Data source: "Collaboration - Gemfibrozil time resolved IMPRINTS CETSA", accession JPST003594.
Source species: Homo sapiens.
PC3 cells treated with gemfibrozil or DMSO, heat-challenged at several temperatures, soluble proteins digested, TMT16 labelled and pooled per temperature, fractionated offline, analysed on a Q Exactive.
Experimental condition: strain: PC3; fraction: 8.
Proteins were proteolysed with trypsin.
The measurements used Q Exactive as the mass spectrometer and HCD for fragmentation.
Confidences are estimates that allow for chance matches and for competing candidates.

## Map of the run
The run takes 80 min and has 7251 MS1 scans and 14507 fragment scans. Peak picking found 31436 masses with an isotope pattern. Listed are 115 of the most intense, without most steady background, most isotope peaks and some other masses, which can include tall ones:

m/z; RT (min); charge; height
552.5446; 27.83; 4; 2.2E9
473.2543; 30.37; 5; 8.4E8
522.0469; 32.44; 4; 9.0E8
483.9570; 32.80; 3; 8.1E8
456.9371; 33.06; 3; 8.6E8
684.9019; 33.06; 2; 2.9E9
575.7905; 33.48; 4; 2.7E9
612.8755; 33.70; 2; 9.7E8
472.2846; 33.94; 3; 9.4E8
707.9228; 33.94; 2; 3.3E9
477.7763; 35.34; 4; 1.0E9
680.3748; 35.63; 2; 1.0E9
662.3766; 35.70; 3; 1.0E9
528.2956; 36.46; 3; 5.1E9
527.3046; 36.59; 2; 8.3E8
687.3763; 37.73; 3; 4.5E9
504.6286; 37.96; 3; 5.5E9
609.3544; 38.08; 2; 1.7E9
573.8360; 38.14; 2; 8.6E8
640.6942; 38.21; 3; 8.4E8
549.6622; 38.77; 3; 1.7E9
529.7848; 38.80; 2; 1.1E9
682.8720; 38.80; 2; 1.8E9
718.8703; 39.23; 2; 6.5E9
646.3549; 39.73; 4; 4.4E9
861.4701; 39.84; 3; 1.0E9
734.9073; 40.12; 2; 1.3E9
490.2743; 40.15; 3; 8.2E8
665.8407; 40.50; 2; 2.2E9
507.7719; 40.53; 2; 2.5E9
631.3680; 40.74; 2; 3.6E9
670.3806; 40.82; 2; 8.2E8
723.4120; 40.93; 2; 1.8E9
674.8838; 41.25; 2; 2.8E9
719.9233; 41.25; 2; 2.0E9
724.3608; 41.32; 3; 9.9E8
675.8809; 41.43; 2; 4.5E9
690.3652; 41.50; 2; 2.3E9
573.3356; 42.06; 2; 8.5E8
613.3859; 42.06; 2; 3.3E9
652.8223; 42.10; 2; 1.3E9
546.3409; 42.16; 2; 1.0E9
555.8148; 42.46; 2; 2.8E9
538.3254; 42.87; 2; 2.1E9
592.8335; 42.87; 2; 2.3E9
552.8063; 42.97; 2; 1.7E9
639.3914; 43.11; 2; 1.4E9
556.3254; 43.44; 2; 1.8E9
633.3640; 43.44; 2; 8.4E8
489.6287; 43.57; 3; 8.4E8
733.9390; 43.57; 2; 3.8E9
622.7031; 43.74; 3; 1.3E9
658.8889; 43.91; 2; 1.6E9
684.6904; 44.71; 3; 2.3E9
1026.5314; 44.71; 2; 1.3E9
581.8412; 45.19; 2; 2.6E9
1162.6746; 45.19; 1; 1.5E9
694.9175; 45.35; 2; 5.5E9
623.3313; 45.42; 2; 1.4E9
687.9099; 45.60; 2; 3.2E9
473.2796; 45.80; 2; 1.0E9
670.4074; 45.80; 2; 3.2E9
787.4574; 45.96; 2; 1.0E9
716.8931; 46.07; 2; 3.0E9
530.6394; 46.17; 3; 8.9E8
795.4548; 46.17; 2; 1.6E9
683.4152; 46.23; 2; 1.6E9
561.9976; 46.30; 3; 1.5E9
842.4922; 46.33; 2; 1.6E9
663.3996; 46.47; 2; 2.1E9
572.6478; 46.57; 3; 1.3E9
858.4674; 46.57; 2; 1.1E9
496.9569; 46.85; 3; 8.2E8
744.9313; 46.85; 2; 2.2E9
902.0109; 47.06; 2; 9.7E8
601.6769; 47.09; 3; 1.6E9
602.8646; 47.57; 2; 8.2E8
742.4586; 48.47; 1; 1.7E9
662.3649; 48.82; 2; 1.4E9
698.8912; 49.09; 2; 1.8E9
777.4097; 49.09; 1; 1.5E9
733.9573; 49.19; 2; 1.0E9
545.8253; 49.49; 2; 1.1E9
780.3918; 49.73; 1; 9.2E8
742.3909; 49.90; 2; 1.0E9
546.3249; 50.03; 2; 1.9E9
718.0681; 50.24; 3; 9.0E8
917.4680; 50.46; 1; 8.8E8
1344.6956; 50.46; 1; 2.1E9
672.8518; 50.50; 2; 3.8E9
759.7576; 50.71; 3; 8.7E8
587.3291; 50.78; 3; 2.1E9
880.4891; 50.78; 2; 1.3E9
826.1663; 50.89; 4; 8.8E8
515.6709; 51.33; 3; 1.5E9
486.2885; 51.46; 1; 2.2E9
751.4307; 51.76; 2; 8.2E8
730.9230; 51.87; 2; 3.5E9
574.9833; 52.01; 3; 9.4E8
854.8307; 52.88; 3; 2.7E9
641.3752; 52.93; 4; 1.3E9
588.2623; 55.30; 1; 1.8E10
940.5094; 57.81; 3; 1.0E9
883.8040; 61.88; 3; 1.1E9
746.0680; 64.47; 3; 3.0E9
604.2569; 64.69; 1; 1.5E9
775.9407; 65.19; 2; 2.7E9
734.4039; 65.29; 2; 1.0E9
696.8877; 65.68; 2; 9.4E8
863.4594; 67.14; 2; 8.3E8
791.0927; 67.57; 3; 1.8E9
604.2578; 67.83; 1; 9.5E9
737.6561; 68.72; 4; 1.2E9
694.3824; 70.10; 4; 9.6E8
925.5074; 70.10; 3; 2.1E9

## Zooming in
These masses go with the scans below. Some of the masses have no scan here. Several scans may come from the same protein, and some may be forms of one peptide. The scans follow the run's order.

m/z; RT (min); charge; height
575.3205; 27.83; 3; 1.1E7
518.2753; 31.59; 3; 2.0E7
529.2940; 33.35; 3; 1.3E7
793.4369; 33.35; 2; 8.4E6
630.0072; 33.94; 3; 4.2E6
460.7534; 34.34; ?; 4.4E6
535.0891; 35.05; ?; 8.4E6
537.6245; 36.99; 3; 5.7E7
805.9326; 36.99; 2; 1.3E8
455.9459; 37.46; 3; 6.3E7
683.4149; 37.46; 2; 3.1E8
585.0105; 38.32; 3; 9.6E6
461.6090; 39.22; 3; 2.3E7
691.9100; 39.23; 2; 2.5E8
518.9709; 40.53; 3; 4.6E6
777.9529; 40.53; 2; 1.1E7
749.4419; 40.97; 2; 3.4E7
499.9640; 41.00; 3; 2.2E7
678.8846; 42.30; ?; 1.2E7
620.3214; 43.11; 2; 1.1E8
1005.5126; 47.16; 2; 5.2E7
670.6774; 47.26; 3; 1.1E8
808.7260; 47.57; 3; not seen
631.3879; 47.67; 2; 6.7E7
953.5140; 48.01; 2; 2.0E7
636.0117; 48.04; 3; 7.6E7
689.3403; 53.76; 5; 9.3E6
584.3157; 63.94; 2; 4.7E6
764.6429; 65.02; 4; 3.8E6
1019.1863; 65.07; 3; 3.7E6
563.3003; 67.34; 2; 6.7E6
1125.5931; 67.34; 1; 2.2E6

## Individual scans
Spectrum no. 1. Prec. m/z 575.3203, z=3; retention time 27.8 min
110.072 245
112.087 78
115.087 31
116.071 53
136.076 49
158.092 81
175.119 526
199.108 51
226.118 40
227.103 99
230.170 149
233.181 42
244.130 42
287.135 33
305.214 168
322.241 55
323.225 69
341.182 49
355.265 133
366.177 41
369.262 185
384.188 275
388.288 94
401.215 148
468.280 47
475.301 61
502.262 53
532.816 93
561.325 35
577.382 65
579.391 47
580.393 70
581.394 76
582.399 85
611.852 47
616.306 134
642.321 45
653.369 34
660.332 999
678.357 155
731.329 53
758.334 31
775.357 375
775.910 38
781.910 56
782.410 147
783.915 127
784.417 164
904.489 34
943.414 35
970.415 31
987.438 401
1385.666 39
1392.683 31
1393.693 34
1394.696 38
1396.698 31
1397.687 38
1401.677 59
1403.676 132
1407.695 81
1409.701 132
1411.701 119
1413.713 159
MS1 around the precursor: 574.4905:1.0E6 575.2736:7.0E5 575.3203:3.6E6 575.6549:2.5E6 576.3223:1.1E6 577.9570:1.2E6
Proposed sequence: [TMTpro]-K[TMTpro]PDDGTTPER
Estimated probability: 0.99
From: Far upstream element-binding protein 1 (FUBP1, Q96AE4)
Assigned peaks: [(175.119, "y1"), (401.215, "y3"), (502.262, "y4"), (660.332, "y6"), (775.357, "y7"), (987.438, "y9"), (369.262, "b1 2+"), (475.301, "b3 2+"), (532.816, "b4 2+"), (561.325, "b5 2+"), (611.852, "b6 2+"), (158.092, "y1-NH3"), (287.135, "y2-NH3"), (384.188, "y3-NH3"), (642.321, "y6-H2O"), (758.334, "y7-NH3"), (970.415, "y9-NH3"), (653.369, "b7-H2O 2+"), (199.108, "internal TP"), (227.103, "internal PE"), (112.087, "imm(R-NH3)"), (305.214, "intact tag")]

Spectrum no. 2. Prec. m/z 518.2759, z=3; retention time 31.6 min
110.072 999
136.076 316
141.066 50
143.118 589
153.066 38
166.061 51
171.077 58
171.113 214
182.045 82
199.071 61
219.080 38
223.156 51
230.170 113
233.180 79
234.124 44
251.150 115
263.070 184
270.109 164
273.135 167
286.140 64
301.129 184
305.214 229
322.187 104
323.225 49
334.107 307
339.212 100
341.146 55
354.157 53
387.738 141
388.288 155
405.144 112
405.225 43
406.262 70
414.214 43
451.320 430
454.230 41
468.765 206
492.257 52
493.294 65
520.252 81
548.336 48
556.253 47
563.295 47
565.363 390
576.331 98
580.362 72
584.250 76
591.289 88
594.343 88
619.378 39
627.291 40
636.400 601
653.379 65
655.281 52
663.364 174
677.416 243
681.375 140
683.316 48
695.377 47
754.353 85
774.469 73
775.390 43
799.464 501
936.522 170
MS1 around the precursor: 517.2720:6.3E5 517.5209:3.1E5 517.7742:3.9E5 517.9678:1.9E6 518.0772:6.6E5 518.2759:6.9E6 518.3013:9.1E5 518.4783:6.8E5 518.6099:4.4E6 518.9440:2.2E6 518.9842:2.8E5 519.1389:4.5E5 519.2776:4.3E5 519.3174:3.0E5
Proposed sequence: VADM[Oxidation]ALHYANK[TMTpro]
Estimated probability: 0.99
From: T-complex protein 1 subunit theta (CCT8, P50990)
Assigned peaks: [(451.320, "y1"), (565.363, "y2"), (636.400, "y3"), (799.464, "y4"), (936.522, "y5"), (468.765, "y5 2+"), (171.113, "b2"), (286.140, "b3"), (754.353, "b7"), (548.336, "y2-NH3"), (619.378, "y3-NH3"), (143.118, "a2"), (219.080, "internal M[Oxidation]A"), (223.156, "internal LH-CO"), (251.150, "internal LH"), (263.070, "internal DM[Oxidation]"), (273.135, "internal HY-CO"), (301.129, "internal HY"), (322.187, "internal ALH"), (334.107, "internal ADM[Oxidation]"), (405.144, "internal ADM[Oxidation]A"), (414.214, "internal LHY"), (110.072, "imm(H)"), (136.076, "imm(Y)"), (305.214, "intact tag")]

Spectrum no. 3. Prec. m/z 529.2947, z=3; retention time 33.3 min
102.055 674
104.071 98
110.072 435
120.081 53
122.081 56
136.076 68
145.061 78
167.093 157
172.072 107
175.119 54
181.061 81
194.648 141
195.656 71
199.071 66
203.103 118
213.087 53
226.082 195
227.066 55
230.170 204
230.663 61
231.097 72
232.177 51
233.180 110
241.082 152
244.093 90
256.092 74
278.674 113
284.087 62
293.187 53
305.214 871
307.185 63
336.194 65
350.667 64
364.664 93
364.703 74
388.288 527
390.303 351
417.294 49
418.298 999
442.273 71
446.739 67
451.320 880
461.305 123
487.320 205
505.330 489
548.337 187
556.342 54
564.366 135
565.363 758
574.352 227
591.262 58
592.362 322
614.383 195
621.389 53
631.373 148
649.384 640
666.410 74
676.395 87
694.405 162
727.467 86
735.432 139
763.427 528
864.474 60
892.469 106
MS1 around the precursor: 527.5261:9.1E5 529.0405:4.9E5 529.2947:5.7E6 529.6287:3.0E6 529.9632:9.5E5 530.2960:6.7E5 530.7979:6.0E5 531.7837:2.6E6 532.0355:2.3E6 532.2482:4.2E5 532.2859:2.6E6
Proposed sequence: [TMTpro]-LSSGNEENK[TMTpro]
Estimated probability: 0.99
From: Cysteine and histidine-rich domain-containing protein 1 (CHORDC1, Q9UHD1)
Assigned peaks: [(451.320, "y1"), (565.363, "y2"), (694.405, "y3"), (418.298, "b1"), (505.330, "b2"), (592.362, "b3"), (649.384, "b4"), (763.427, "b5"), (892.469, "b6"), (548.337, "y2-NH3"), (676.395, "y3-H2O"), (487.320, "b2-H2O"), (574.352, "b3-H2O"), (631.373, "b4-H2O"), (390.303, "a1"), (564.366, "a3"), (621.389, "a4"), (735.432, "a5"), (864.474, "a6"), (145.061, "internal SG"), (172.072, "internal GN"), (226.082, "internal NE-H2O"), (244.093, "internal NE"), (102.055, "imm(E)"), (305.214, "intact tag")]

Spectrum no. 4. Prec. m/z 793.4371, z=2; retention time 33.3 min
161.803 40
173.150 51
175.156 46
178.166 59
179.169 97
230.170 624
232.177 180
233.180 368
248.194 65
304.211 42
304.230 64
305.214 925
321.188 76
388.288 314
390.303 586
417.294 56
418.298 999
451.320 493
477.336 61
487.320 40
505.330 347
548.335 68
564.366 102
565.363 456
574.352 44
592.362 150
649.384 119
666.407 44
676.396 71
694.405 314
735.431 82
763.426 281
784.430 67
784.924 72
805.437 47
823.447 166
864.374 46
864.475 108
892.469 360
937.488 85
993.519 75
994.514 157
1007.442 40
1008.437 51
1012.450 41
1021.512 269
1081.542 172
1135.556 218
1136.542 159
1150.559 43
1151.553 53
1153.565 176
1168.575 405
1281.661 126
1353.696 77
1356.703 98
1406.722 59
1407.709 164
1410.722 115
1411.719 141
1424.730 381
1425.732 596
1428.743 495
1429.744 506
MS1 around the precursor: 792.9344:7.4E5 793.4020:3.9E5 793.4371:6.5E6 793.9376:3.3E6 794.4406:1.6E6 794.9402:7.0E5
Same neutral mass as scan 3, in a different charge state and at about the same time. Shared peaks include scan 3's b2, b3, b4, b5, b6, y1, y2 and y3.
Proposed sequence: [TMTpro]-LSSGNEENK[TMTpro]
Estimated probability: 0.99
From: Cysteine and histidine-rich domain-containing protein 1 (CHORDC1, Q9UHD1)
Assigned peaks: [(451.320, "y1"), (565.363, "y2"), (694.405, "y3"), (823.447, "y4"), (937.488, "y5"), (994.514, "y6"), (1081.542, "y7"), (1168.575, "y8"), (418.298, "b1"), (505.330, "b2"), (592.362, "b3"), (649.384, "b4"), (763.426, "b5"), (892.469, "b6"), (1021.512, "b7"), (1135.556, "b8"), (548.335, "y2-NH3"), (676.396, "y3-H2O"), (805.437, "y4-H2O"), (1150.559, "y8-H2O"), (1151.553, "y8-NH3"), (487.320, "b2-H2O"), (574.352, "b3-H2O"), (390.303, "a1"), (477.336, "a2"), (564.366, "a3"), (735.431, "a5"), (864.475, "a6"), (993.519, "a7"), (784.430, "precursor-H2O 2+"), (784.924, "precursor-NH3 2+"), (305.214, "intact tag")]

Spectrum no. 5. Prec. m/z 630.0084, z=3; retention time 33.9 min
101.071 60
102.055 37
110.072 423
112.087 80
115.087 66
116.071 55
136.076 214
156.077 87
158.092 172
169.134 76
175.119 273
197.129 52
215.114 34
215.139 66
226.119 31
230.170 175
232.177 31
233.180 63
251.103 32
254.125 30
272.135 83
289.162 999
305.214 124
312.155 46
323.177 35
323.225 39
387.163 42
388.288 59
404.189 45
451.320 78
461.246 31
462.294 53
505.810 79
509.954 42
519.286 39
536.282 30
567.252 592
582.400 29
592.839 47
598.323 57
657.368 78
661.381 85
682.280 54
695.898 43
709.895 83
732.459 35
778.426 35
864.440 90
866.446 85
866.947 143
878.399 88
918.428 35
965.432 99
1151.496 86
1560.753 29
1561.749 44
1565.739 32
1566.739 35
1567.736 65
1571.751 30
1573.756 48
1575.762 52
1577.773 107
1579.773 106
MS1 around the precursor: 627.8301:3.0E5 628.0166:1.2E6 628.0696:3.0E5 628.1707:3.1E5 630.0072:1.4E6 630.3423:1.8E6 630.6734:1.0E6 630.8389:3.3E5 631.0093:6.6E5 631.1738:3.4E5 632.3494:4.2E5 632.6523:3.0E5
Proposed sequence: [TMTpro]-K[TMTpro]GESPVDYDGGR
Estimated probability: 0.99
From: Protein disulfide-isomerase A6 (PDIA6, Q15084)
Assigned peaks: [(175.119, "y1"), (289.162, "y3"), (404.189, "y4"), (567.252, "y5"), (682.280, "y6"), (878.399, "y8"), (965.432, "y9"), (1151.496, "y11"), (462.294, "b3 2+"), (505.810, "b4 2+"), (661.381, "b7 2+"), (158.092, "y1-NH3"), (215.114, "y2-NH3"), (272.135, "y3-NH3"), (387.163, "y4-NH3"), (169.134, "internal PV-CO"), (197.129, "internal PV"), (312.155, "internal PVD"), (102.055, "imm(E)"), (112.087, "imm(R-NH3)"), (136.076, "imm(Y)"), (305.214, "intact tag")]

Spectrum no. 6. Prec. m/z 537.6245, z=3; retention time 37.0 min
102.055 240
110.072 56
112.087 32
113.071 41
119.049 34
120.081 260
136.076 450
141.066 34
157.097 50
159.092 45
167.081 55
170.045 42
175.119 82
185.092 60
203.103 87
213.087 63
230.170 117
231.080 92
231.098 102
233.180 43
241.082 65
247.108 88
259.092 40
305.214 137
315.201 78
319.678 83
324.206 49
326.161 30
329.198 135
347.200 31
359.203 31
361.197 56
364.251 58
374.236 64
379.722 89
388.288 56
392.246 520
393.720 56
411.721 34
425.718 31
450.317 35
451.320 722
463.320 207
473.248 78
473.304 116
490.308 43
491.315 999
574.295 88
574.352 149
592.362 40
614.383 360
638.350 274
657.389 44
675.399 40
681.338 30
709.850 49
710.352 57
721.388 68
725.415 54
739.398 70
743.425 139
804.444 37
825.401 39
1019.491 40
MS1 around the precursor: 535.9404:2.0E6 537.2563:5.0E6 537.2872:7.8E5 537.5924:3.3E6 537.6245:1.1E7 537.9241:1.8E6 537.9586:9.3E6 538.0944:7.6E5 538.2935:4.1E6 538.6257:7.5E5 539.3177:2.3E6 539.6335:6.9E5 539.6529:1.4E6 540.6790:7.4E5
Proposed sequence: [TMTpro]-SVM[Oxidation]TEEYK[TMTpro]
Estimated probability: 0.99
From: Far upstream element-binding protein 1 (FUBP1, Q96AE4)
Assigned peaks: [(451.320, "y1"), (614.383, "y2"), (743.425, "y3"), (392.246, "b1"), (491.315, "b2"), (638.350, "b3"), (739.398, "b4"), (725.415, "y3-H2O"), (473.304, "b2-H2O"), (574.352, "b3-CH4SO"), (675.399, "b4-CH4SO"), (721.388, "b4-H2O"), (804.444, "b5-CH4SO"), (364.251, "a1"), (463.320, "a2"), (203.103, "internal TE-CO"), (213.087, "internal TE-H2O"), (231.098, "internal TE"), (241.082, "internal EE-H2O"), (259.092, "internal EE"), (102.055, "imm(E)"), (136.076, "imm(Y)"), (305.214, "intact tag")]

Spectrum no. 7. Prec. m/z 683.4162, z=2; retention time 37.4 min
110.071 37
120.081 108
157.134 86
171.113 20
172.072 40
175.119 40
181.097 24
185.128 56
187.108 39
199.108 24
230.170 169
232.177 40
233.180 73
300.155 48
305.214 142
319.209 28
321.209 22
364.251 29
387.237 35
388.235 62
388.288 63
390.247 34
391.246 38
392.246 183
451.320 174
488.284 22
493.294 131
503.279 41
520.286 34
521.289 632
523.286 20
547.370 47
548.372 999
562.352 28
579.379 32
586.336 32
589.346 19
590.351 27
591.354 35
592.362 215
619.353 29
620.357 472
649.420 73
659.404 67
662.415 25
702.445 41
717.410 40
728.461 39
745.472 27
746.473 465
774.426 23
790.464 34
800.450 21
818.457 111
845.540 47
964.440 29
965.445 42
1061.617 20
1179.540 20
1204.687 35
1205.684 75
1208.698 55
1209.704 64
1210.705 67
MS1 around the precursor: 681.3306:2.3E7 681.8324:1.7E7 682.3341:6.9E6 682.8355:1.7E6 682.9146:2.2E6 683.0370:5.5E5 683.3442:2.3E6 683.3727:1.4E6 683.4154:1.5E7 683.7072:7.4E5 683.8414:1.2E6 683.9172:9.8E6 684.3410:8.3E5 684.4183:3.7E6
Proposed sequence: [TMTpro]-SEVPTPK[TMTpro]
Estimated probability: 0.99
From: High mobility group protein HMG-I/HMG-Y (HMGA1, P17096)
Assigned peaks: [(451.320, "y1"), (548.372, "y2"), (649.420, "y3"), (746.473, "y4"), (845.540, "y5"), (392.246, "b1"), (521.289, "b2"), (620.357, "b3"), (717.410, "b4"), (818.457, "b5"), (728.461, "y4-H2O"), (503.279, "b2-H2O"), (800.450, "b5-H2O"), (364.251, "a1"), (493.294, "a2"), (592.362, "a3"), (790.464, "a5"), (171.113, "internal PT-CO"), (181.097, "internal PT-H2O"), (199.108, "internal PT"), (305.214, "intact tag")]

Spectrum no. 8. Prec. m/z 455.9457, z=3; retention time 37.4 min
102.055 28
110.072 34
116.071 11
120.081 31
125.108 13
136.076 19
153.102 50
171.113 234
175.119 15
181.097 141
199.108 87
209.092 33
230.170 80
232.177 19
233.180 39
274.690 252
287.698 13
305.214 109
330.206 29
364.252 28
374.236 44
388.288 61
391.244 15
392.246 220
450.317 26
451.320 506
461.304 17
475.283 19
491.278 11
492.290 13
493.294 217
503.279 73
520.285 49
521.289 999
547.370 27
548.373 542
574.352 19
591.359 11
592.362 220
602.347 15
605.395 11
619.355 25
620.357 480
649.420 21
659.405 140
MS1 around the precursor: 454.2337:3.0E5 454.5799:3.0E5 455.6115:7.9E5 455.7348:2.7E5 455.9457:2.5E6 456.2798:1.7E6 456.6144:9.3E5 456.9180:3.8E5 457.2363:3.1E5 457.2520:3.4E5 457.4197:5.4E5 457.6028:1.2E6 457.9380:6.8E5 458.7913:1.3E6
Same neutral mass as scan 7, at another charge and at about the same time. Recurring here: that scan's b1, b2, b3, y1, y2 and y3.
Proposed sequence: [TMTpro]-SEVPTPK[TMTpro]
Estimated probability: 0.99
From: High mobility group protein HMG-I/HMG-Y (HMGA1, P17096)
Assigned peaks: [(451.320, "y1"), (548.373, "y2"), (274.690, "y2 2+"), (649.420, "y3"), (392.246, "b1"), (521.289, "b2"), (620.357, "b3"), (503.279, "b2-H2O"), (602.347, "b3-H2O"), (364.252, "a1"), (493.294, "a2"), (592.362, "a3"), (171.113, "internal PT-CO"), (181.097, "internal PT-H2O"), (199.108, "internal PT"), (102.055, "imm(E)"), (305.214, "intact tag")]

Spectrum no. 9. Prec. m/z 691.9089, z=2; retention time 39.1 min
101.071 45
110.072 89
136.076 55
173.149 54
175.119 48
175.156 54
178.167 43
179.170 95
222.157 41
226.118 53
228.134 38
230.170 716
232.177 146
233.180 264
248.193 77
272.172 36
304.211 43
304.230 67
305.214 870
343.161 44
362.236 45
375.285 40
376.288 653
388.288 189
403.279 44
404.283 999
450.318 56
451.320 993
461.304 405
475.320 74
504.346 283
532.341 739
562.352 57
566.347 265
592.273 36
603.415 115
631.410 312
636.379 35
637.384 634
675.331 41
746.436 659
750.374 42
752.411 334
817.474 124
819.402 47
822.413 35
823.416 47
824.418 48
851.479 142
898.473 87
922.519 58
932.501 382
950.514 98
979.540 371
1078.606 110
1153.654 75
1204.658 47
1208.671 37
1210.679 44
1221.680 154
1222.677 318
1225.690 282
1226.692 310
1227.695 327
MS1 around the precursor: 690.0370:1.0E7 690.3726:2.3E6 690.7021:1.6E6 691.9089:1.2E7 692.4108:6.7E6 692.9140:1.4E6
Proposed sequence: [TMTpro]-VGAVDADK[TMTpro]
Estimated probability: 0.99
From: Protein disulfide-isomerase A6 (PDIA6, Q15084)
Assigned peaks: [(451.320, "y1"), (566.347, "y2"), (637.384, "y3"), (752.411, "y4"), (851.479, "y5"), (922.519, "y6"), (979.540, "y7"), (404.283, "b1"), (461.304, "b2"), (532.341, "b3"), (631.410, "b4"), (746.436, "b5"), (817.474, "b6"), (932.501, "b7"), (376.288, "a1"), (504.346, "a3"), (603.415, "a4"), (228.134, "internal GAV"), (343.161, "internal GAVD"), (305.214, "intact tag")]

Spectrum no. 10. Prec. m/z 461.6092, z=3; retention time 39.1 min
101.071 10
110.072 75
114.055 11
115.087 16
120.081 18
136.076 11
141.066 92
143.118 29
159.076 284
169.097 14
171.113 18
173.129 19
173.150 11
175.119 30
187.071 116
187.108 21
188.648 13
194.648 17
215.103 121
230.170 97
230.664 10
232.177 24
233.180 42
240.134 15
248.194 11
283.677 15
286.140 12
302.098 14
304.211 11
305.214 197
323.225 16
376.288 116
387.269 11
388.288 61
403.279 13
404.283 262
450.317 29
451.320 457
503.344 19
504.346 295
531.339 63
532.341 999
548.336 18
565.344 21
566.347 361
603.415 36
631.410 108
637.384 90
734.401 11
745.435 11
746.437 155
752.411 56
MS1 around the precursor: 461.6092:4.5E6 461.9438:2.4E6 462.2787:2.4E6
The same neutral mass as scan 9, in a different charge state and at about the same time. Shared peaks include scan 9's b1, b3, b4, b5, y1, y2, y3 and y4.
Proposed sequence: [TMTpro]-VGAVDADK[TMTpro]
Estimated probability: 0.99
From: Protein disulfide-isomerase A6 (PDIA6, Q15084)
Assigned peaks: [(451.320, "y1"), (566.347, "y2"), (283.677, "y2 2+"), (637.384, "y3"), (752.411, "y4"), (404.283, "b1"), (532.341, "b3"), (631.410, "b4"), (746.437, "b5"), (548.336, "y2-H2O"), (734.401, "y4-H2O"), (376.288, "a1"), (504.346, "a3"), (603.415, "a4"), (143.118, "internal AV-CO"), (159.076, "internal DA-CO"), (171.113, "internal AV"), (187.071, "internal DA"), (187.108, "internal VD-CO"), (215.103, "internal VD"), (286.140, "internal AVD"), (302.098, "internal DAD"), (305.214, "intact tag")]

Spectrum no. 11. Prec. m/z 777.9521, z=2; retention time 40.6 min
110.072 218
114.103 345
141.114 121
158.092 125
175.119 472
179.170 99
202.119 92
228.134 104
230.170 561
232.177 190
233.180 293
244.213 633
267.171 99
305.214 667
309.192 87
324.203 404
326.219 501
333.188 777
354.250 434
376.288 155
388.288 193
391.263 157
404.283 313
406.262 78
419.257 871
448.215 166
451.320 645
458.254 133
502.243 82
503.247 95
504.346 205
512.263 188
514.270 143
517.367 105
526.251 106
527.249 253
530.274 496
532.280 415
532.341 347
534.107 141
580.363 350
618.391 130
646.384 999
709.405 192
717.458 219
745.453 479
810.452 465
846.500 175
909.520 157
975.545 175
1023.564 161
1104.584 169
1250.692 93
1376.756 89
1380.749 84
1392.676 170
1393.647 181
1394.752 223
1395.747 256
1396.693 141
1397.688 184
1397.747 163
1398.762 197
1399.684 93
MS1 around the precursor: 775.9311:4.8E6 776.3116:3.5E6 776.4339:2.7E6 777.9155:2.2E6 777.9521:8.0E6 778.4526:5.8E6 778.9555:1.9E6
Proposed sequence: [TMTpro]-NLNVTEEK[TMTpro]
Estimated probability: 0.99
From: Superoxide dismutase [Mn], mitochondrial (SOD2, P04179)
Assigned peaks: [(451.320, "y1"), (580.363, "y2"), (709.405, "y3"), (810.452, "y4"), (909.520, "y5"), (1023.564, "y6"), (419.257, "b1"), (532.341, "b2"), (646.384, "b3"), (745.453, "b4"), (846.500, "b5"), (975.545, "b6"), (1104.584, "b7"), (391.263, "a1"), (504.346, "a2"), (618.391, "a3"), (717.458, "a4"), (305.214, "intact tag")]

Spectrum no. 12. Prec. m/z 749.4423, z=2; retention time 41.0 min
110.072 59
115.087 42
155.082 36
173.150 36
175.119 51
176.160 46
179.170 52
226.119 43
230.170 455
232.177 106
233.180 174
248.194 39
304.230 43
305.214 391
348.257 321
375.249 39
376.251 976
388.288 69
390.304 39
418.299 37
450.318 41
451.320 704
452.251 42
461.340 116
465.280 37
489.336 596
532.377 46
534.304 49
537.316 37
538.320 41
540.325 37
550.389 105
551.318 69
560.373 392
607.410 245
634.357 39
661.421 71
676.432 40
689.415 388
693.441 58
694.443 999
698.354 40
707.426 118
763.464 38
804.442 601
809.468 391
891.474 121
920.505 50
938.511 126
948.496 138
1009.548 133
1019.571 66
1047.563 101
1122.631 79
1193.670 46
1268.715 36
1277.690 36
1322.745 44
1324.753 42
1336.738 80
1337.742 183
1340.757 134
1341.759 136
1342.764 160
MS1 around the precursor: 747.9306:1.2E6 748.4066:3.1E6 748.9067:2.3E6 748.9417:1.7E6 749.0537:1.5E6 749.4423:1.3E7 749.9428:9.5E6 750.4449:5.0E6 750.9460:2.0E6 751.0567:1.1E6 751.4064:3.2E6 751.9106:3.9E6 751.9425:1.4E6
Proposed sequence: [TMTpro]-ALAEN[Deamidated]SGVK[TMTpro]
Estimated probability: 0.99
From: T-complex protein 1 subunit theta (CCT8, P50990)
Assigned peaks: [(451.320, "y1"), (550.389, "y2"), (607.410, "y3"), (694.443, "y4"), (809.468, "y5"), (938.511, "y6"), (1009.548, "y7"), (1122.631, "y8"), (376.251, "b1"), (489.336, "b2"), (560.373, "b3"), (689.415, "b4"), (804.442, "b5"), (891.474, "b6"), (948.496, "b7"), (1047.563, "b8"), (676.432, "y4-H2O"), (920.505, "y6-H2O"), (348.257, "a1"), (461.340, "a2"), (532.377, "a3"), (661.421, "a4"), (1019.571, "a8"), (305.214, "intact tag")]

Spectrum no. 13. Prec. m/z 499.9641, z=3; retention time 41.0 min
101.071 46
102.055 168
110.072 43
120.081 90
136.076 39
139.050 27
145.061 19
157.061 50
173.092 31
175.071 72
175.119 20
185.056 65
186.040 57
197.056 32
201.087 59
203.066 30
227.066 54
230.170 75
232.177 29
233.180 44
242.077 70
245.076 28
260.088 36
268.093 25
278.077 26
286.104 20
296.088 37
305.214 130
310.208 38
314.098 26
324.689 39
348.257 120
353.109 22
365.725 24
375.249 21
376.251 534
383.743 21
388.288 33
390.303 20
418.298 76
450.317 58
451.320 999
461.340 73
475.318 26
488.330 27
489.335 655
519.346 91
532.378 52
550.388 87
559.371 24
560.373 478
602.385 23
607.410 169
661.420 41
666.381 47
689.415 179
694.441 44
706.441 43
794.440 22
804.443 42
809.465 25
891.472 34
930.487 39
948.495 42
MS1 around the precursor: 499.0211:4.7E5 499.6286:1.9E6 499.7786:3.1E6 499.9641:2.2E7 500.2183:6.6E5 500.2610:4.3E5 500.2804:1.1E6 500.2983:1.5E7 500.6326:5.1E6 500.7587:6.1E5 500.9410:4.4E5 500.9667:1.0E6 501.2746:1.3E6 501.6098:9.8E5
The same neutral mass as scan 12, in a different charge state and at about the same time. Recurring here: that scan's b5, b6, b7, y1, y2, y3, y4 and y5.
Proposed sequence: [TMTpro]-ALAEN[Deamidated]SGVK[TMTpro]
Estimated probability: 0.99
From: T-complex protein 1 subunit theta (CCT8, P50990)
Assigned peaks: [(451.320, "y1"), (550.388, "y2"), (607.410, "y3"), (694.441, "y4"), (809.465, "y5"), (376.251, "b1"), (489.335, "b2"), (560.373, "b3"), (689.415, "b4"), (804.443, "b5"), (891.472, "b6"), (948.495, "b7"), (930.487, "b7-H2O"), (348.257, "a1"), (461.340, "a2"), (532.378, "a3"), (661.420, "a4"), (145.061, "internal SG"), (173.092, "internal AE-CO"), (175.071, "internal N[Deamidated]S-CO"), (185.056, "internal N[Deamidated]S-H2O"), (201.087, "internal AE"), (203.066, "internal N[Deamidated]S"), (227.066, "internal EN[Deamidated]-H2O"), (242.077, "internal N[Deamidated]SG-H2O"), (245.076, "internal EN[Deamidated]"), (260.088, "internal N[Deamidated]SG"), (102.055, "imm(E)"), (305.214, "intact tag")]

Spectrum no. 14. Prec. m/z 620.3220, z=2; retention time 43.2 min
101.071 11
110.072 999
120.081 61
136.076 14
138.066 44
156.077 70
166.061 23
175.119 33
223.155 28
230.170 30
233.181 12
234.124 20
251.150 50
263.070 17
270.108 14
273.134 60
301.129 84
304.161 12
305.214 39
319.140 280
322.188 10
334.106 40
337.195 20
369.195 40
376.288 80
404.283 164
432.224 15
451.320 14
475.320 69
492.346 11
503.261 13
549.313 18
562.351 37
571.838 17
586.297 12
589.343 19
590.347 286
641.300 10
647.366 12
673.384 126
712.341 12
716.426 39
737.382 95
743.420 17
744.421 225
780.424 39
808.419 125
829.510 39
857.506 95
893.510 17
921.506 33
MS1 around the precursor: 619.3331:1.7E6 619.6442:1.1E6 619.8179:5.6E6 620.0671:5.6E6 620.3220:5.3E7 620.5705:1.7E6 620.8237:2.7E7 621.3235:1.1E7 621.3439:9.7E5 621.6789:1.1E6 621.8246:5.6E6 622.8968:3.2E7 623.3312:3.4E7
Proposed sequence: [TMTpro]-VADM[Oxidation]ALHY
Estimated probability: 0.99
From: T-complex protein 1 subunit theta (CCT8, P50990)
Assigned peaks: [(319.140, "y2"), (432.224, "y3"), (503.261, "y4"), (404.283, "b1"), (475.320, "b2"), (590.347, "b3"), (737.382, "b4"), (808.419, "b5"), (921.506, "b6"), (301.129, "y2-H2O"), (586.297, "y5-CH4SO"), (673.384, "b4-CH4SO"), (744.421, "b5-CH4SO"), (857.506, "b6-CH4SO"), (376.288, "a1"), (562.351, "a3"), (780.424, "a5"), (893.510, "a6"), (223.155, "internal LH-CO"), (251.150, "internal LH"), (263.070, "internal DM[Oxidation]"), (322.188, "internal ALH"), (334.106, "internal ADM[Oxidation]"), (110.072, "imm(H)"), (136.076, "imm(Y)"), (305.214, "intact tag")]

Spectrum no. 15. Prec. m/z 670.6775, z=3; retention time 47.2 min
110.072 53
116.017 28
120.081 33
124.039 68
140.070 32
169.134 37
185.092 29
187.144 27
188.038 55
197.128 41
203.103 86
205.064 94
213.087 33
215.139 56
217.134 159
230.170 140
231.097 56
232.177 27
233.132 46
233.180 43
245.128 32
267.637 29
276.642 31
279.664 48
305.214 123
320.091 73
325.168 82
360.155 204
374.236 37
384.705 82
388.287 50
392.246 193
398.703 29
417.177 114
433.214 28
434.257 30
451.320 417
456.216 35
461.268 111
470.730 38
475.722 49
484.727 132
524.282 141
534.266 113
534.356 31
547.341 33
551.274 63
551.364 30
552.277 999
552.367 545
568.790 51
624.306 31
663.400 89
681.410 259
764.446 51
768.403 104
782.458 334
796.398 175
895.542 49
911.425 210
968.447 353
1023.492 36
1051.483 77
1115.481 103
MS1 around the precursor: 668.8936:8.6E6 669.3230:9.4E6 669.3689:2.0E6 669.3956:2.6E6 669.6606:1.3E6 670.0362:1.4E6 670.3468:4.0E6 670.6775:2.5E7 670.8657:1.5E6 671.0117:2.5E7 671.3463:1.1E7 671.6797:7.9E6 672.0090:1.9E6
Proposed sequence: [TMTpro]-SC[Carbamidomethyl]PFDGM[Oxidation]ITETK[TMTpro]
Estimated probability: 0.99
From: T-complex protein 1 subunit theta (CCT8, P50990)
Assigned peaks: [(451.320, "y1"), (552.367, "y2"), (681.410, "y3"), (782.458, "y4"), (895.542, "y5"), (392.246, "b1"), (552.277, "b2"), (796.398, "b4"), (911.425, "b5"), (968.447, "b6"), (1115.481, "b7"), (534.356, "y2-H2O"), (663.400, "y3-H2O"), (764.446, "y4-H2O"), (534.266, "b2-H2O"), (1051.483, "b7-CH4SO"), (524.282, "a2"), (768.403, "a4"), (187.144, "internal IT-CO"), (197.128, "internal IT-H2O"), (203.103, "internal TE-CO"), (205.064, "internal GM[Oxidation]"), (213.087, "internal TE-H2O"), (215.139, "internal IT"), (217.134, "internal PF-CO"), (231.097, "internal TE"), (245.128, "internal PF"), (320.091, "internal DGM[Oxidation]"), (360.155, "internal PFD"), (417.177, "internal PFDG"), (120.081, "imm(F)"), (305.214, "intact tag")]

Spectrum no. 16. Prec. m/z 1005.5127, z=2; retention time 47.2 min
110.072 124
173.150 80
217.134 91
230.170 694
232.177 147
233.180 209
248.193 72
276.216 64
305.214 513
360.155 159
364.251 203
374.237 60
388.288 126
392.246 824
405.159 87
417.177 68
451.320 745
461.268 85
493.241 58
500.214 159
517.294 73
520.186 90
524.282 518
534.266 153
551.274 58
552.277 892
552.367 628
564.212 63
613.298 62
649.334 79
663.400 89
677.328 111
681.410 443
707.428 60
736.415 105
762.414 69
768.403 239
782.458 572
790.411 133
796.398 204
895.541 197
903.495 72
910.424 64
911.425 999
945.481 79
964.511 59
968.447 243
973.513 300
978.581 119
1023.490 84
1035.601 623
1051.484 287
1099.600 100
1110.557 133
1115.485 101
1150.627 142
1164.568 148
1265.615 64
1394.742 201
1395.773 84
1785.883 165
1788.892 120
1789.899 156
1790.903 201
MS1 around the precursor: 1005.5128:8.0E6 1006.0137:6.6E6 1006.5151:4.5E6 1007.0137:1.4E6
The same neutral mass as scan 15, at another charge and at about the same time. Shared peaks include that scan's b5, b6, b7, y1, y2, y3, y4 and y5.
Proposed sequence: [TMTpro]-SC[Carbamidomethyl]PFDGM[Oxidation]ITETK[TMTpro]
Estimated probability: 0.99
From: T-complex protein 1 subunit theta (CCT8, P50990)
Assigned peaks: [(451.320, "y1"), (552.367, "y2"), (681.410, "y3"), (782.458, "y4"), (895.541, "y5"), (1099.600, "y7"), (392.246, "b1"), (552.277, "b2"), (649.334, "b3"), (796.398, "b4"), (911.425, "b5"), (968.447, "b6"), (1115.485, "b7"), (663.400, "y3-H2O"), (978.581, "y6-CH4SO"), (1035.601, "y7-CH4SO"), (1150.627, "y8-CH4SO"), (1394.742, "y10-CH4SO"), (534.266, "b2-H2O"), (1051.484, "b7-CH4SO"), (1164.568, "b8-CH4SO"), (1265.615, "b9-CH4SO"), (364.251, "a1"), (524.282, "a2"), (768.403, "a4"), (973.513, "precursor-CH4SO 2+"), (360.155, "internal PFD"), (405.159, "internal C[Carbamidomethyl]PF"), (417.177, "internal PFDG"), (520.186, "internal C[Carbamidomethyl]PFD"), (564.212, "internal PFDGM[Oxidation]"), (305.214, "intact tag")]

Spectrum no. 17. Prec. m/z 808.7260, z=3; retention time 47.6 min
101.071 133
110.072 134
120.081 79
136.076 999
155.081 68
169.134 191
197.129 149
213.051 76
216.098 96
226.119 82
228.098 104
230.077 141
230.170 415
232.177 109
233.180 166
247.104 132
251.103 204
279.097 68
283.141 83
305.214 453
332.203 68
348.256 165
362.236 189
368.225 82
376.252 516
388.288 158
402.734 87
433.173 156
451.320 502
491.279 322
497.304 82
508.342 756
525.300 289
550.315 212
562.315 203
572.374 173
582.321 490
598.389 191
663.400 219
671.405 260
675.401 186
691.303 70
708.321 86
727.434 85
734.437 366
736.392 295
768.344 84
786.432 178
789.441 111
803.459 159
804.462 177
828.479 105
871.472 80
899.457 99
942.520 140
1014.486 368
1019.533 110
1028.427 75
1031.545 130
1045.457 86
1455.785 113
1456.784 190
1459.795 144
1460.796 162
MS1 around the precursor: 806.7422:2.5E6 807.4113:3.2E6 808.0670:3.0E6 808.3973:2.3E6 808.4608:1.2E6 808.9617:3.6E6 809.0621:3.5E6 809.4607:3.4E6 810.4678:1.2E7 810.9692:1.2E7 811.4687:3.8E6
Proposed sequence: not identified

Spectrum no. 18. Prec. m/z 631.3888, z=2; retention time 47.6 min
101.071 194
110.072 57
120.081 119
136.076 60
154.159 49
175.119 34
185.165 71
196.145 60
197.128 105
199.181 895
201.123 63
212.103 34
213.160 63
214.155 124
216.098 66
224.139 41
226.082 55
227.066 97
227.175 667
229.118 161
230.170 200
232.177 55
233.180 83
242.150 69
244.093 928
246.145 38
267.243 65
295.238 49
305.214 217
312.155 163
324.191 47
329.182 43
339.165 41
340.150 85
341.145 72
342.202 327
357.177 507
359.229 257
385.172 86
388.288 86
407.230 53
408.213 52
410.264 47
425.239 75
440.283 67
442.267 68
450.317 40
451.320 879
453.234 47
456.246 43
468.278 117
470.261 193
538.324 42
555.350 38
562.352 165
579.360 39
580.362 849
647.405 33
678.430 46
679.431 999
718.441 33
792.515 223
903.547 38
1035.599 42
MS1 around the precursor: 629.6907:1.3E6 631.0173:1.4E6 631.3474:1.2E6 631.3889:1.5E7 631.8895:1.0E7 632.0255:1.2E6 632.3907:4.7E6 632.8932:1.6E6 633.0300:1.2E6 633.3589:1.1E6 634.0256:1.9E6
Proposed sequence: LLDQIVEK[TMTpro]
Estimated probability: 0.99
From: Far upstream element-binding protein 1 (FUBP1, Q96AE4)
Assigned peaks: [(451.320, "y1"), (580.362, "y2"), (679.431, "y3"), (792.515, "y4"), (1035.599, "y6"), (227.175, "b2"), (342.202, "b3"), (470.261, "b4"), (562.352, "y2-H2O"), (903.547, "y5-NH3"), (324.191, "b3-H2O"), (453.234, "b4-NH3"), (199.181, "a2"), (442.267, "a4"), (185.165, "internal IV-CO"), (201.123, "internal LD-CO"), (213.160, "internal IV"), (214.155, "internal QI-CO"), (216.098, "internal DQ-CO"), (229.118, "internal LD"), (242.150, "internal QI"), (244.093, "internal DQ"), (357.177, "internal LDQ"), (456.246, "internal DQIV"), (101.071, "imm(Q)"), (305.214, "intact tag")]

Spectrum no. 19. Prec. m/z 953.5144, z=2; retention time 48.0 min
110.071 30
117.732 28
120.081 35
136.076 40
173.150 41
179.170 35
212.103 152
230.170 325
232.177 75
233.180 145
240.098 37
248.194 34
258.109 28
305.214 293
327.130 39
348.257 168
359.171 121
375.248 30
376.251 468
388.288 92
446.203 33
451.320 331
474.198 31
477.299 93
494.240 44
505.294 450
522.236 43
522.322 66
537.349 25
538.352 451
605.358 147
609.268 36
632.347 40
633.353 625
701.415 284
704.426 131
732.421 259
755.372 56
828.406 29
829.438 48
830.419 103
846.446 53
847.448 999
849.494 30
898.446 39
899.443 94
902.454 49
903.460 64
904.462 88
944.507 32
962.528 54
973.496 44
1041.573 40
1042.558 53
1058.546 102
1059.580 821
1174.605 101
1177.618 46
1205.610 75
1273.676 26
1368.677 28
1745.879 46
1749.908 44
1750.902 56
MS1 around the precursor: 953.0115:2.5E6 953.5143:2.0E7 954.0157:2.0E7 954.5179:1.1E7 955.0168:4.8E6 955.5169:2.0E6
Proposed sequence: [TMTpro]-AEQVDPNFYSK[TMTpro]
Estimated probability: 0.99
From: Regulator of microtubule dynamics protein 1 (RMDN1, Q96DB5)
Assigned peaks: [(451.320, "y1"), (538.352, "y2"), (701.415, "y3"), (962.528, "y5"), (1059.580, "y6"), (1174.605, "y7"), (1273.676, "y8"), (376.251, "b1"), (505.294, "b2"), (633.353, "b3"), (732.421, "b4"), (847.448, "b5"), (944.507, "b6"), (1058.546, "b7"), (1205.610, "b8"), (1368.677, "b9"), (1041.573, "y6-H2O"), (1042.558, "y6-NH3"), (829.438, "b5-H2O"), (830.419, "b5-NH3"), (348.257, "a1"), (477.299, "a2"), (605.358, "a3"), (704.426, "a4"), (1177.618, "a8"), (212.103, "internal PN"), (240.098, "internal EQ-H2O"), (258.109, "internal EQ"), (327.130, "internal DPN"), (359.171, "internal PNF"), (474.198, "internal DPNF"), (522.236, "internal PNFY"), (609.268, "internal PNFYS"), (120.081, "imm(F)"), (136.076, "imm(Y)"), (305.214, "intact tag")]

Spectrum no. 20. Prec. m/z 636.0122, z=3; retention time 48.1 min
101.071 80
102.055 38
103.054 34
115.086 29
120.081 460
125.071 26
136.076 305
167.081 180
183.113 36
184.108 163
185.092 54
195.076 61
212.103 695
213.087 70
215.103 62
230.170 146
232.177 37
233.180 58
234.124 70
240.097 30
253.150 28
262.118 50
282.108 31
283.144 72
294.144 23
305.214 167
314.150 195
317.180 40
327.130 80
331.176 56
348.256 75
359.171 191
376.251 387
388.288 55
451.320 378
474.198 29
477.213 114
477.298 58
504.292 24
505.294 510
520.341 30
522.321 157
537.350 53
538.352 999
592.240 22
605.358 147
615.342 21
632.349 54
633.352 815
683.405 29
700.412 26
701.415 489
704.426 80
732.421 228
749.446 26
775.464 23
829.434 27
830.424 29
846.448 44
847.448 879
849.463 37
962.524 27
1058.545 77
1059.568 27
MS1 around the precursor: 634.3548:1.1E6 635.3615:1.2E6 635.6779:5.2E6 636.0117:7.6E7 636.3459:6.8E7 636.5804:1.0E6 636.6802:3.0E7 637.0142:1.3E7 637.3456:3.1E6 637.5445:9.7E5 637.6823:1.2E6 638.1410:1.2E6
Same neutral mass as scan 19, in a different charge state and at about the same time. Recurring here: scan 19's b3, b4, b5, b7, y1, y2, y3 and y5.
Proposed sequence: [TMTpro]-AEQVDPNFYSK[TMTpro]
Estimated probability: 0.99
From: Regulator of microtubule dynamics protein 1 (RMDN1, Q96DB5)
Assigned peaks: [(451.320, "y1"), (538.352, "y2"), (701.415, "y3"), (962.524, "y5"), (376.251, "b1"), (505.294, "b2"), (633.352, "b3"), (732.421, "b4"), (847.448, "b5"), (1058.545, "b7"), (520.341, "y2-H2O"), (683.405, "y3-H2O"), (615.342, "b3-H2O"), (829.434, "b5-H2O"), (830.424, "b5-NH3"), (348.256, "a1"), (477.298, "a2"), (605.358, "a3"), (704.426, "a4"), (184.108, "internal PN-CO"), (185.092, "internal DP-CO"), (212.103, "internal PN"), (213.087, "internal DP"), (215.103, "internal VD"), (234.124, "internal NF-CO"), (262.118, "internal NF"), (327.130, "internal DPN"), (359.171, "internal PNF"), (474.198, "internal DPNF"), (101.071, "imm(Q)"), (102.055, "imm(E)"), (120.081, "imm(F)"), (136.076, "imm(Y)"), (305.214, "intact tag")]

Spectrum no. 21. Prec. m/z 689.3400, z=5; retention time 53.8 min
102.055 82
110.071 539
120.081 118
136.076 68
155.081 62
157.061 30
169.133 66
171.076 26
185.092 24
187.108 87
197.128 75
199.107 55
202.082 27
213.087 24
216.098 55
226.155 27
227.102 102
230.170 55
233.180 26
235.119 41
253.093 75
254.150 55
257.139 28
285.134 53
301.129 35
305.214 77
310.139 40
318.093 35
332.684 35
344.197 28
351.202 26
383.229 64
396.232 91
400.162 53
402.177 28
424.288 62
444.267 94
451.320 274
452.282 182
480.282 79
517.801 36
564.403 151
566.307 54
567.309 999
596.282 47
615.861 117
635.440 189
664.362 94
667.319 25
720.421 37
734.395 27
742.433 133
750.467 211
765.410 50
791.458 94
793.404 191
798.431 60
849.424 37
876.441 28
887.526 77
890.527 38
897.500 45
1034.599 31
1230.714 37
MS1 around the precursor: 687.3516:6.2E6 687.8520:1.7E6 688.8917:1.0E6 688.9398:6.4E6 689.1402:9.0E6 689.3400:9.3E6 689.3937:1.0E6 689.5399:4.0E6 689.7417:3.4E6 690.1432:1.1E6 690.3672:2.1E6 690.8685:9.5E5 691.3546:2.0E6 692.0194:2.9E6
Proposed sequence: [TMTpro]-FDPETNSDDAC[Carbamidomethyl]TYHPGVPVFHDALK[TMTpro] as its M+2 isotope
Estimated probability: 0.95
From: Cysteine and histidine-rich domain-containing protein 1 (CHORDC1, Q9UHD1)
Assigned peaks: [(451.320, "y1"), (564.403, "y2"), (635.440, "y3"), (750.467, "y4"), (887.526, "y5"), (444.267, "y5 2+"), (1034.599, "y6"), (517.801, "y6 2+"), (1230.714, "y8"), (615.861, "y8 2+"), (742.433, "y11 2+"), (452.282, "b1"), (567.309, "b2"), (664.362, "b3"), (793.404, "b4"), (876.441, "b5-H2O"), (424.288, "a1"), (765.410, "a4"), (155.081, "internal PG"), (169.133, "internal VP-CO"), (185.092, "internal DP-CO"), (197.128, "internal VP"), (199.107, "internal PE-CO"), (202.082, "internal NS"), (213.087, "internal DP"), (216.098, "internal TN"), (227.102, "internal PE"), (235.119, "internal HP"), (253.093, "internal HD"), (254.150, "internal PGV"), (257.139, "internal FH-CO"), (285.134, "internal FH"), (301.129, "internal YH"), (318.093, "internal SDD"), (344.197, "internal PVF"), (351.202, "internal PGVP"), (400.162, "internal FHD"), (402.177, "internal TYH"), (596.282, "internal PVFHD"), (667.319, "internal PVFHDA"), (102.055, "imm(E)"), (110.071, "imm(H)"), (120.081, "imm(F)"), (136.076, "imm(Y)"), (305.214, "intact tag")]

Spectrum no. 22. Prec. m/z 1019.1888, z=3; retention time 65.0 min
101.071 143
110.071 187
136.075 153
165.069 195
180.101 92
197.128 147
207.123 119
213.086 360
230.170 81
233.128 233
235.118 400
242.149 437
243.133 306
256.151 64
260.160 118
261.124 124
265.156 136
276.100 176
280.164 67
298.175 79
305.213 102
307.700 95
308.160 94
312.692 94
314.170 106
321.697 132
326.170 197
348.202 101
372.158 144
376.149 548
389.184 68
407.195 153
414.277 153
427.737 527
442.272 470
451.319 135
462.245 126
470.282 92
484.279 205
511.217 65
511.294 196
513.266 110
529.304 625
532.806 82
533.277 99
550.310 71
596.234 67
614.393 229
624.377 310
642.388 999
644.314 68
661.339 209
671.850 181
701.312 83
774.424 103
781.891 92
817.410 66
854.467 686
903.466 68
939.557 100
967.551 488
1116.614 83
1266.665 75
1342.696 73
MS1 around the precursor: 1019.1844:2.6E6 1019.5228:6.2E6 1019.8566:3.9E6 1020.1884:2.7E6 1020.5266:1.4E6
Proposed sequence: [TMTpro]-HSLPDLPYDYGALEPHINAQIM[Oxidation]QL
Estimated probability: 0.90
From: Superoxide dismutase [Mn], mitochondrial (SOD2, P04179)
Assigned peaks: [(260.160, "y2"), (407.195, "y3"), (442.272, "b1"), (529.304, "b2"), (265.156, "b2 2+"), (642.388, "b3"), (321.697, "b3 2+"), (854.467, "b5"), (427.737, "b5 2+"), (967.551, "b6"), (484.279, "b6 2+"), (532.806, "b7 2+"), (1342.696, "b9"), (671.850, "b9 2+"), (781.891, "b11 2+"), (817.410, "b12 2+"), (242.149, "y2-H2O"), (243.133, "y2-NH3"), (389.184, "y3-H2O"), (1116.614, "y10-CH4SO"), (511.294, "b2-H2O"), (256.151, "b2-H2O 2+"), (624.377, "b3-H2O"), (312.692, "b3-H2O 2+"), (414.277, "a1"), (614.393, "a3"), (939.557, "a6"), (207.123, "internal PH-CO"), (213.086, "internal PD"), (233.128, "internal PY-CO"), (235.118, "internal PH"), (261.124, "internal PY"), (276.100, "internal M[Oxidation]Q"), (280.164, "internal SLP-H2O"), (298.175, "internal SLP"), (314.170, "internal ALE"), (326.170, "internal LPD"), (348.202, "internal PHI"), (376.149, "internal PYD"), (462.245, "internal PHIN"), (596.234, "internal PYDYG"), (661.339, "internal PHINAQ"), (701.312, "internal PDLPYD"), (101.071, "imm(Q)"), (110.071, "imm(H)"), (136.075, "imm(Y)"), (305.213, "intact tag")]

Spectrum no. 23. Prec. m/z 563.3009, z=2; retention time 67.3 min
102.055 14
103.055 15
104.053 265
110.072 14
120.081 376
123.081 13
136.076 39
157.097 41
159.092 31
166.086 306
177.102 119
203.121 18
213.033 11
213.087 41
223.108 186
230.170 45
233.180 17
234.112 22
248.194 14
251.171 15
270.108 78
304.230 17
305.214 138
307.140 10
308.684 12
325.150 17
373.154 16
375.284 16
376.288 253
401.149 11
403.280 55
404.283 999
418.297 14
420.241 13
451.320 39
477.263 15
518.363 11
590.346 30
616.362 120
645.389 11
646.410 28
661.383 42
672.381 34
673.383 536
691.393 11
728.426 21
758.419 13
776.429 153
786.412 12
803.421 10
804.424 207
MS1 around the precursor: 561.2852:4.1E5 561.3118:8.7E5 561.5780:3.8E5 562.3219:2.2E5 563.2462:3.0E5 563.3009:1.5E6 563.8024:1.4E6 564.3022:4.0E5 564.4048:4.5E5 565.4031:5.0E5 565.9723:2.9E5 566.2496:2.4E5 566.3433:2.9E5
Proposed sequence: [TMTpro]-VPDGMVGF
Estimated probability: 0.99
From: Far upstream element-binding protein 1 (FUBP1, Q96AE4)
Assigned peaks: [(166.086, "y1"), (223.108, "y2"), (404.283, "b1"), (616.362, "b3"), (673.383, "b4"), (804.424, "b5"), (786.412, "b5-H2O"), (376.288, "a1"), (645.389, "a4"), (776.429, "a5"), (157.097, "internal VG"), (213.087, "internal PD"), (270.108, "internal PDG"), (401.149, "internal PDGM"), (104.053, "imm(M)"), (120.081, "imm(F)"), (305.214, "intact tag")]

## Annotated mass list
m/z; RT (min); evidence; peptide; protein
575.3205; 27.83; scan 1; [TMTpro]-K[TMTpro]PDDGTTPER; FUBP1
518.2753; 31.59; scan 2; VADM[Oxidation]ALHYANK[TMTpro]; CCT8
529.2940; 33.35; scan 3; [TMTpro]-LSSGNEENK[TMTpro]; CHORDC1
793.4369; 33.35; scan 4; [TMTpro]-LSSGNEENK[TMTpro]; CHORDC1
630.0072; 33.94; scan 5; [TMTpro]-K[TMTpro]GESPVDYDGGR; PDIA6
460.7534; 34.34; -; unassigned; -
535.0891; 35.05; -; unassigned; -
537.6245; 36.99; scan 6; [TMTpro]-SVM[Oxidation]TEEYK[TMTpro]; FUBP1
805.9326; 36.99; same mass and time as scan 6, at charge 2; [TMTpro]-SVM[Oxidation]TEEYK[TMTpro]; FUBP1
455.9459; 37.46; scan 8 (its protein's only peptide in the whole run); [TMTpro]-SEVPTPK[TMTpro]; HMGA1 (rests on one peptide)
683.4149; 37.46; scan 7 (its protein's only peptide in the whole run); [TMTpro]-SEVPTPK[TMTpro]; HMGA1 (rests on one peptide)
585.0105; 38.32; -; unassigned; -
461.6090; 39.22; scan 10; [TMTpro]-VGAVDADK[TMTpro]; PDIA6
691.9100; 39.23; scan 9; [TMTpro]-VGAVDADK[TMTpro]; PDIA6
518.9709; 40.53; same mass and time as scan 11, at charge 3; [TMTpro]-NLNVTEEK[TMTpro]; SOD2
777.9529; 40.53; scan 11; [TMTpro]-NLNVTEEK[TMTpro]; SOD2
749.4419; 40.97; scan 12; [TMTpro]-ALAEN[Deamidated]SGVK[TMTpro]; CCT8
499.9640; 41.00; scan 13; [TMTpro]-ALAEN[Deamidated]SGVK[TMTpro]; CCT8
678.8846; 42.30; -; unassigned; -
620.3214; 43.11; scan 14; [TMTpro]-VADM[Oxidation]ALHY; CCT8
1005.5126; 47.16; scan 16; [TMTpro]-SC[Carbamidomethyl]PFDGM[Oxidation]ITETK[TMTpro]; CCT8
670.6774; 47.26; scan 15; [TMTpro]-SC[Carbamidomethyl]PFDGM[Oxidation]ITETK[TMTpro]; CCT8
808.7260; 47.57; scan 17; unassigned; -
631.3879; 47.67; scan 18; LLDQIVEK[TMTpro]; FUBP1
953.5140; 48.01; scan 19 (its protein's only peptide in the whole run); [TMTpro]-AEQVDPNFYSK[TMTpro]; RMDN1 (rests on one peptide)
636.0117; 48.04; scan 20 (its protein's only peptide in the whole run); [TMTpro]-AEQVDPNFYSK[TMTpro]; RMDN1 (rests on one peptide)
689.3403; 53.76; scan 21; [TMTpro]-FDPETNSDDAC[Carbamidomethyl]TYHPGVPVFHDALK[TMTpro] as its M+2 isotope; CHORDC1
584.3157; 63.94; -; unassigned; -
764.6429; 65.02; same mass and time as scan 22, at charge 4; [TMTpro]-HSLPDLPYDYGALEPHINAQIM[Oxidation]QL; SOD2
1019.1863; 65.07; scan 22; [TMTpro]-HSLPDLPYDYGALEPHINAQIM[Oxidation]QL; SOD2
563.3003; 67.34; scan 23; [TMTpro]-VPDGMVGF; FUBP1
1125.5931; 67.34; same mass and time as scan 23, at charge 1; [TMTpro]-VPDGMVGF; FUBP1

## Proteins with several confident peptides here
- Scans 1, 6, 18 and 23: 4 peptides of Far upstream element-binding protein 1 (FUBP1, Q96AE4). These scans cover residues 99-114, 163-170 and 312-321 of its 644 residues.
- Scans 2, 12, 13, 14, 15 and 16: 4 peptides of T-complex protein 1 subunit theta (CCT8, P50990). These scans cover residues 243-254, 297-307 and 451-459 of its 548 residues.
- Scans 3, 4 and 21: 2 peptides of Cysteine and histidine-rich domain-containing protein 1 (CHORDC1, Q9UHD1). These scans cover residues 14-38 and 135-143 of its 332 residues.
- Scans 5, 9 and 10: 2 peptides of Protein disulfide-isomerase A6 (PDIA6, Q15084). These scans cover residues 78-85 and 245-256 of its 440 residues.
- Scans 11 and 22: 2 peptides of Superoxide dismutase [Mn], mitochondrial (SOD2, P04179). These scans cover residues 26-49 and 61-68 of its 222 residues.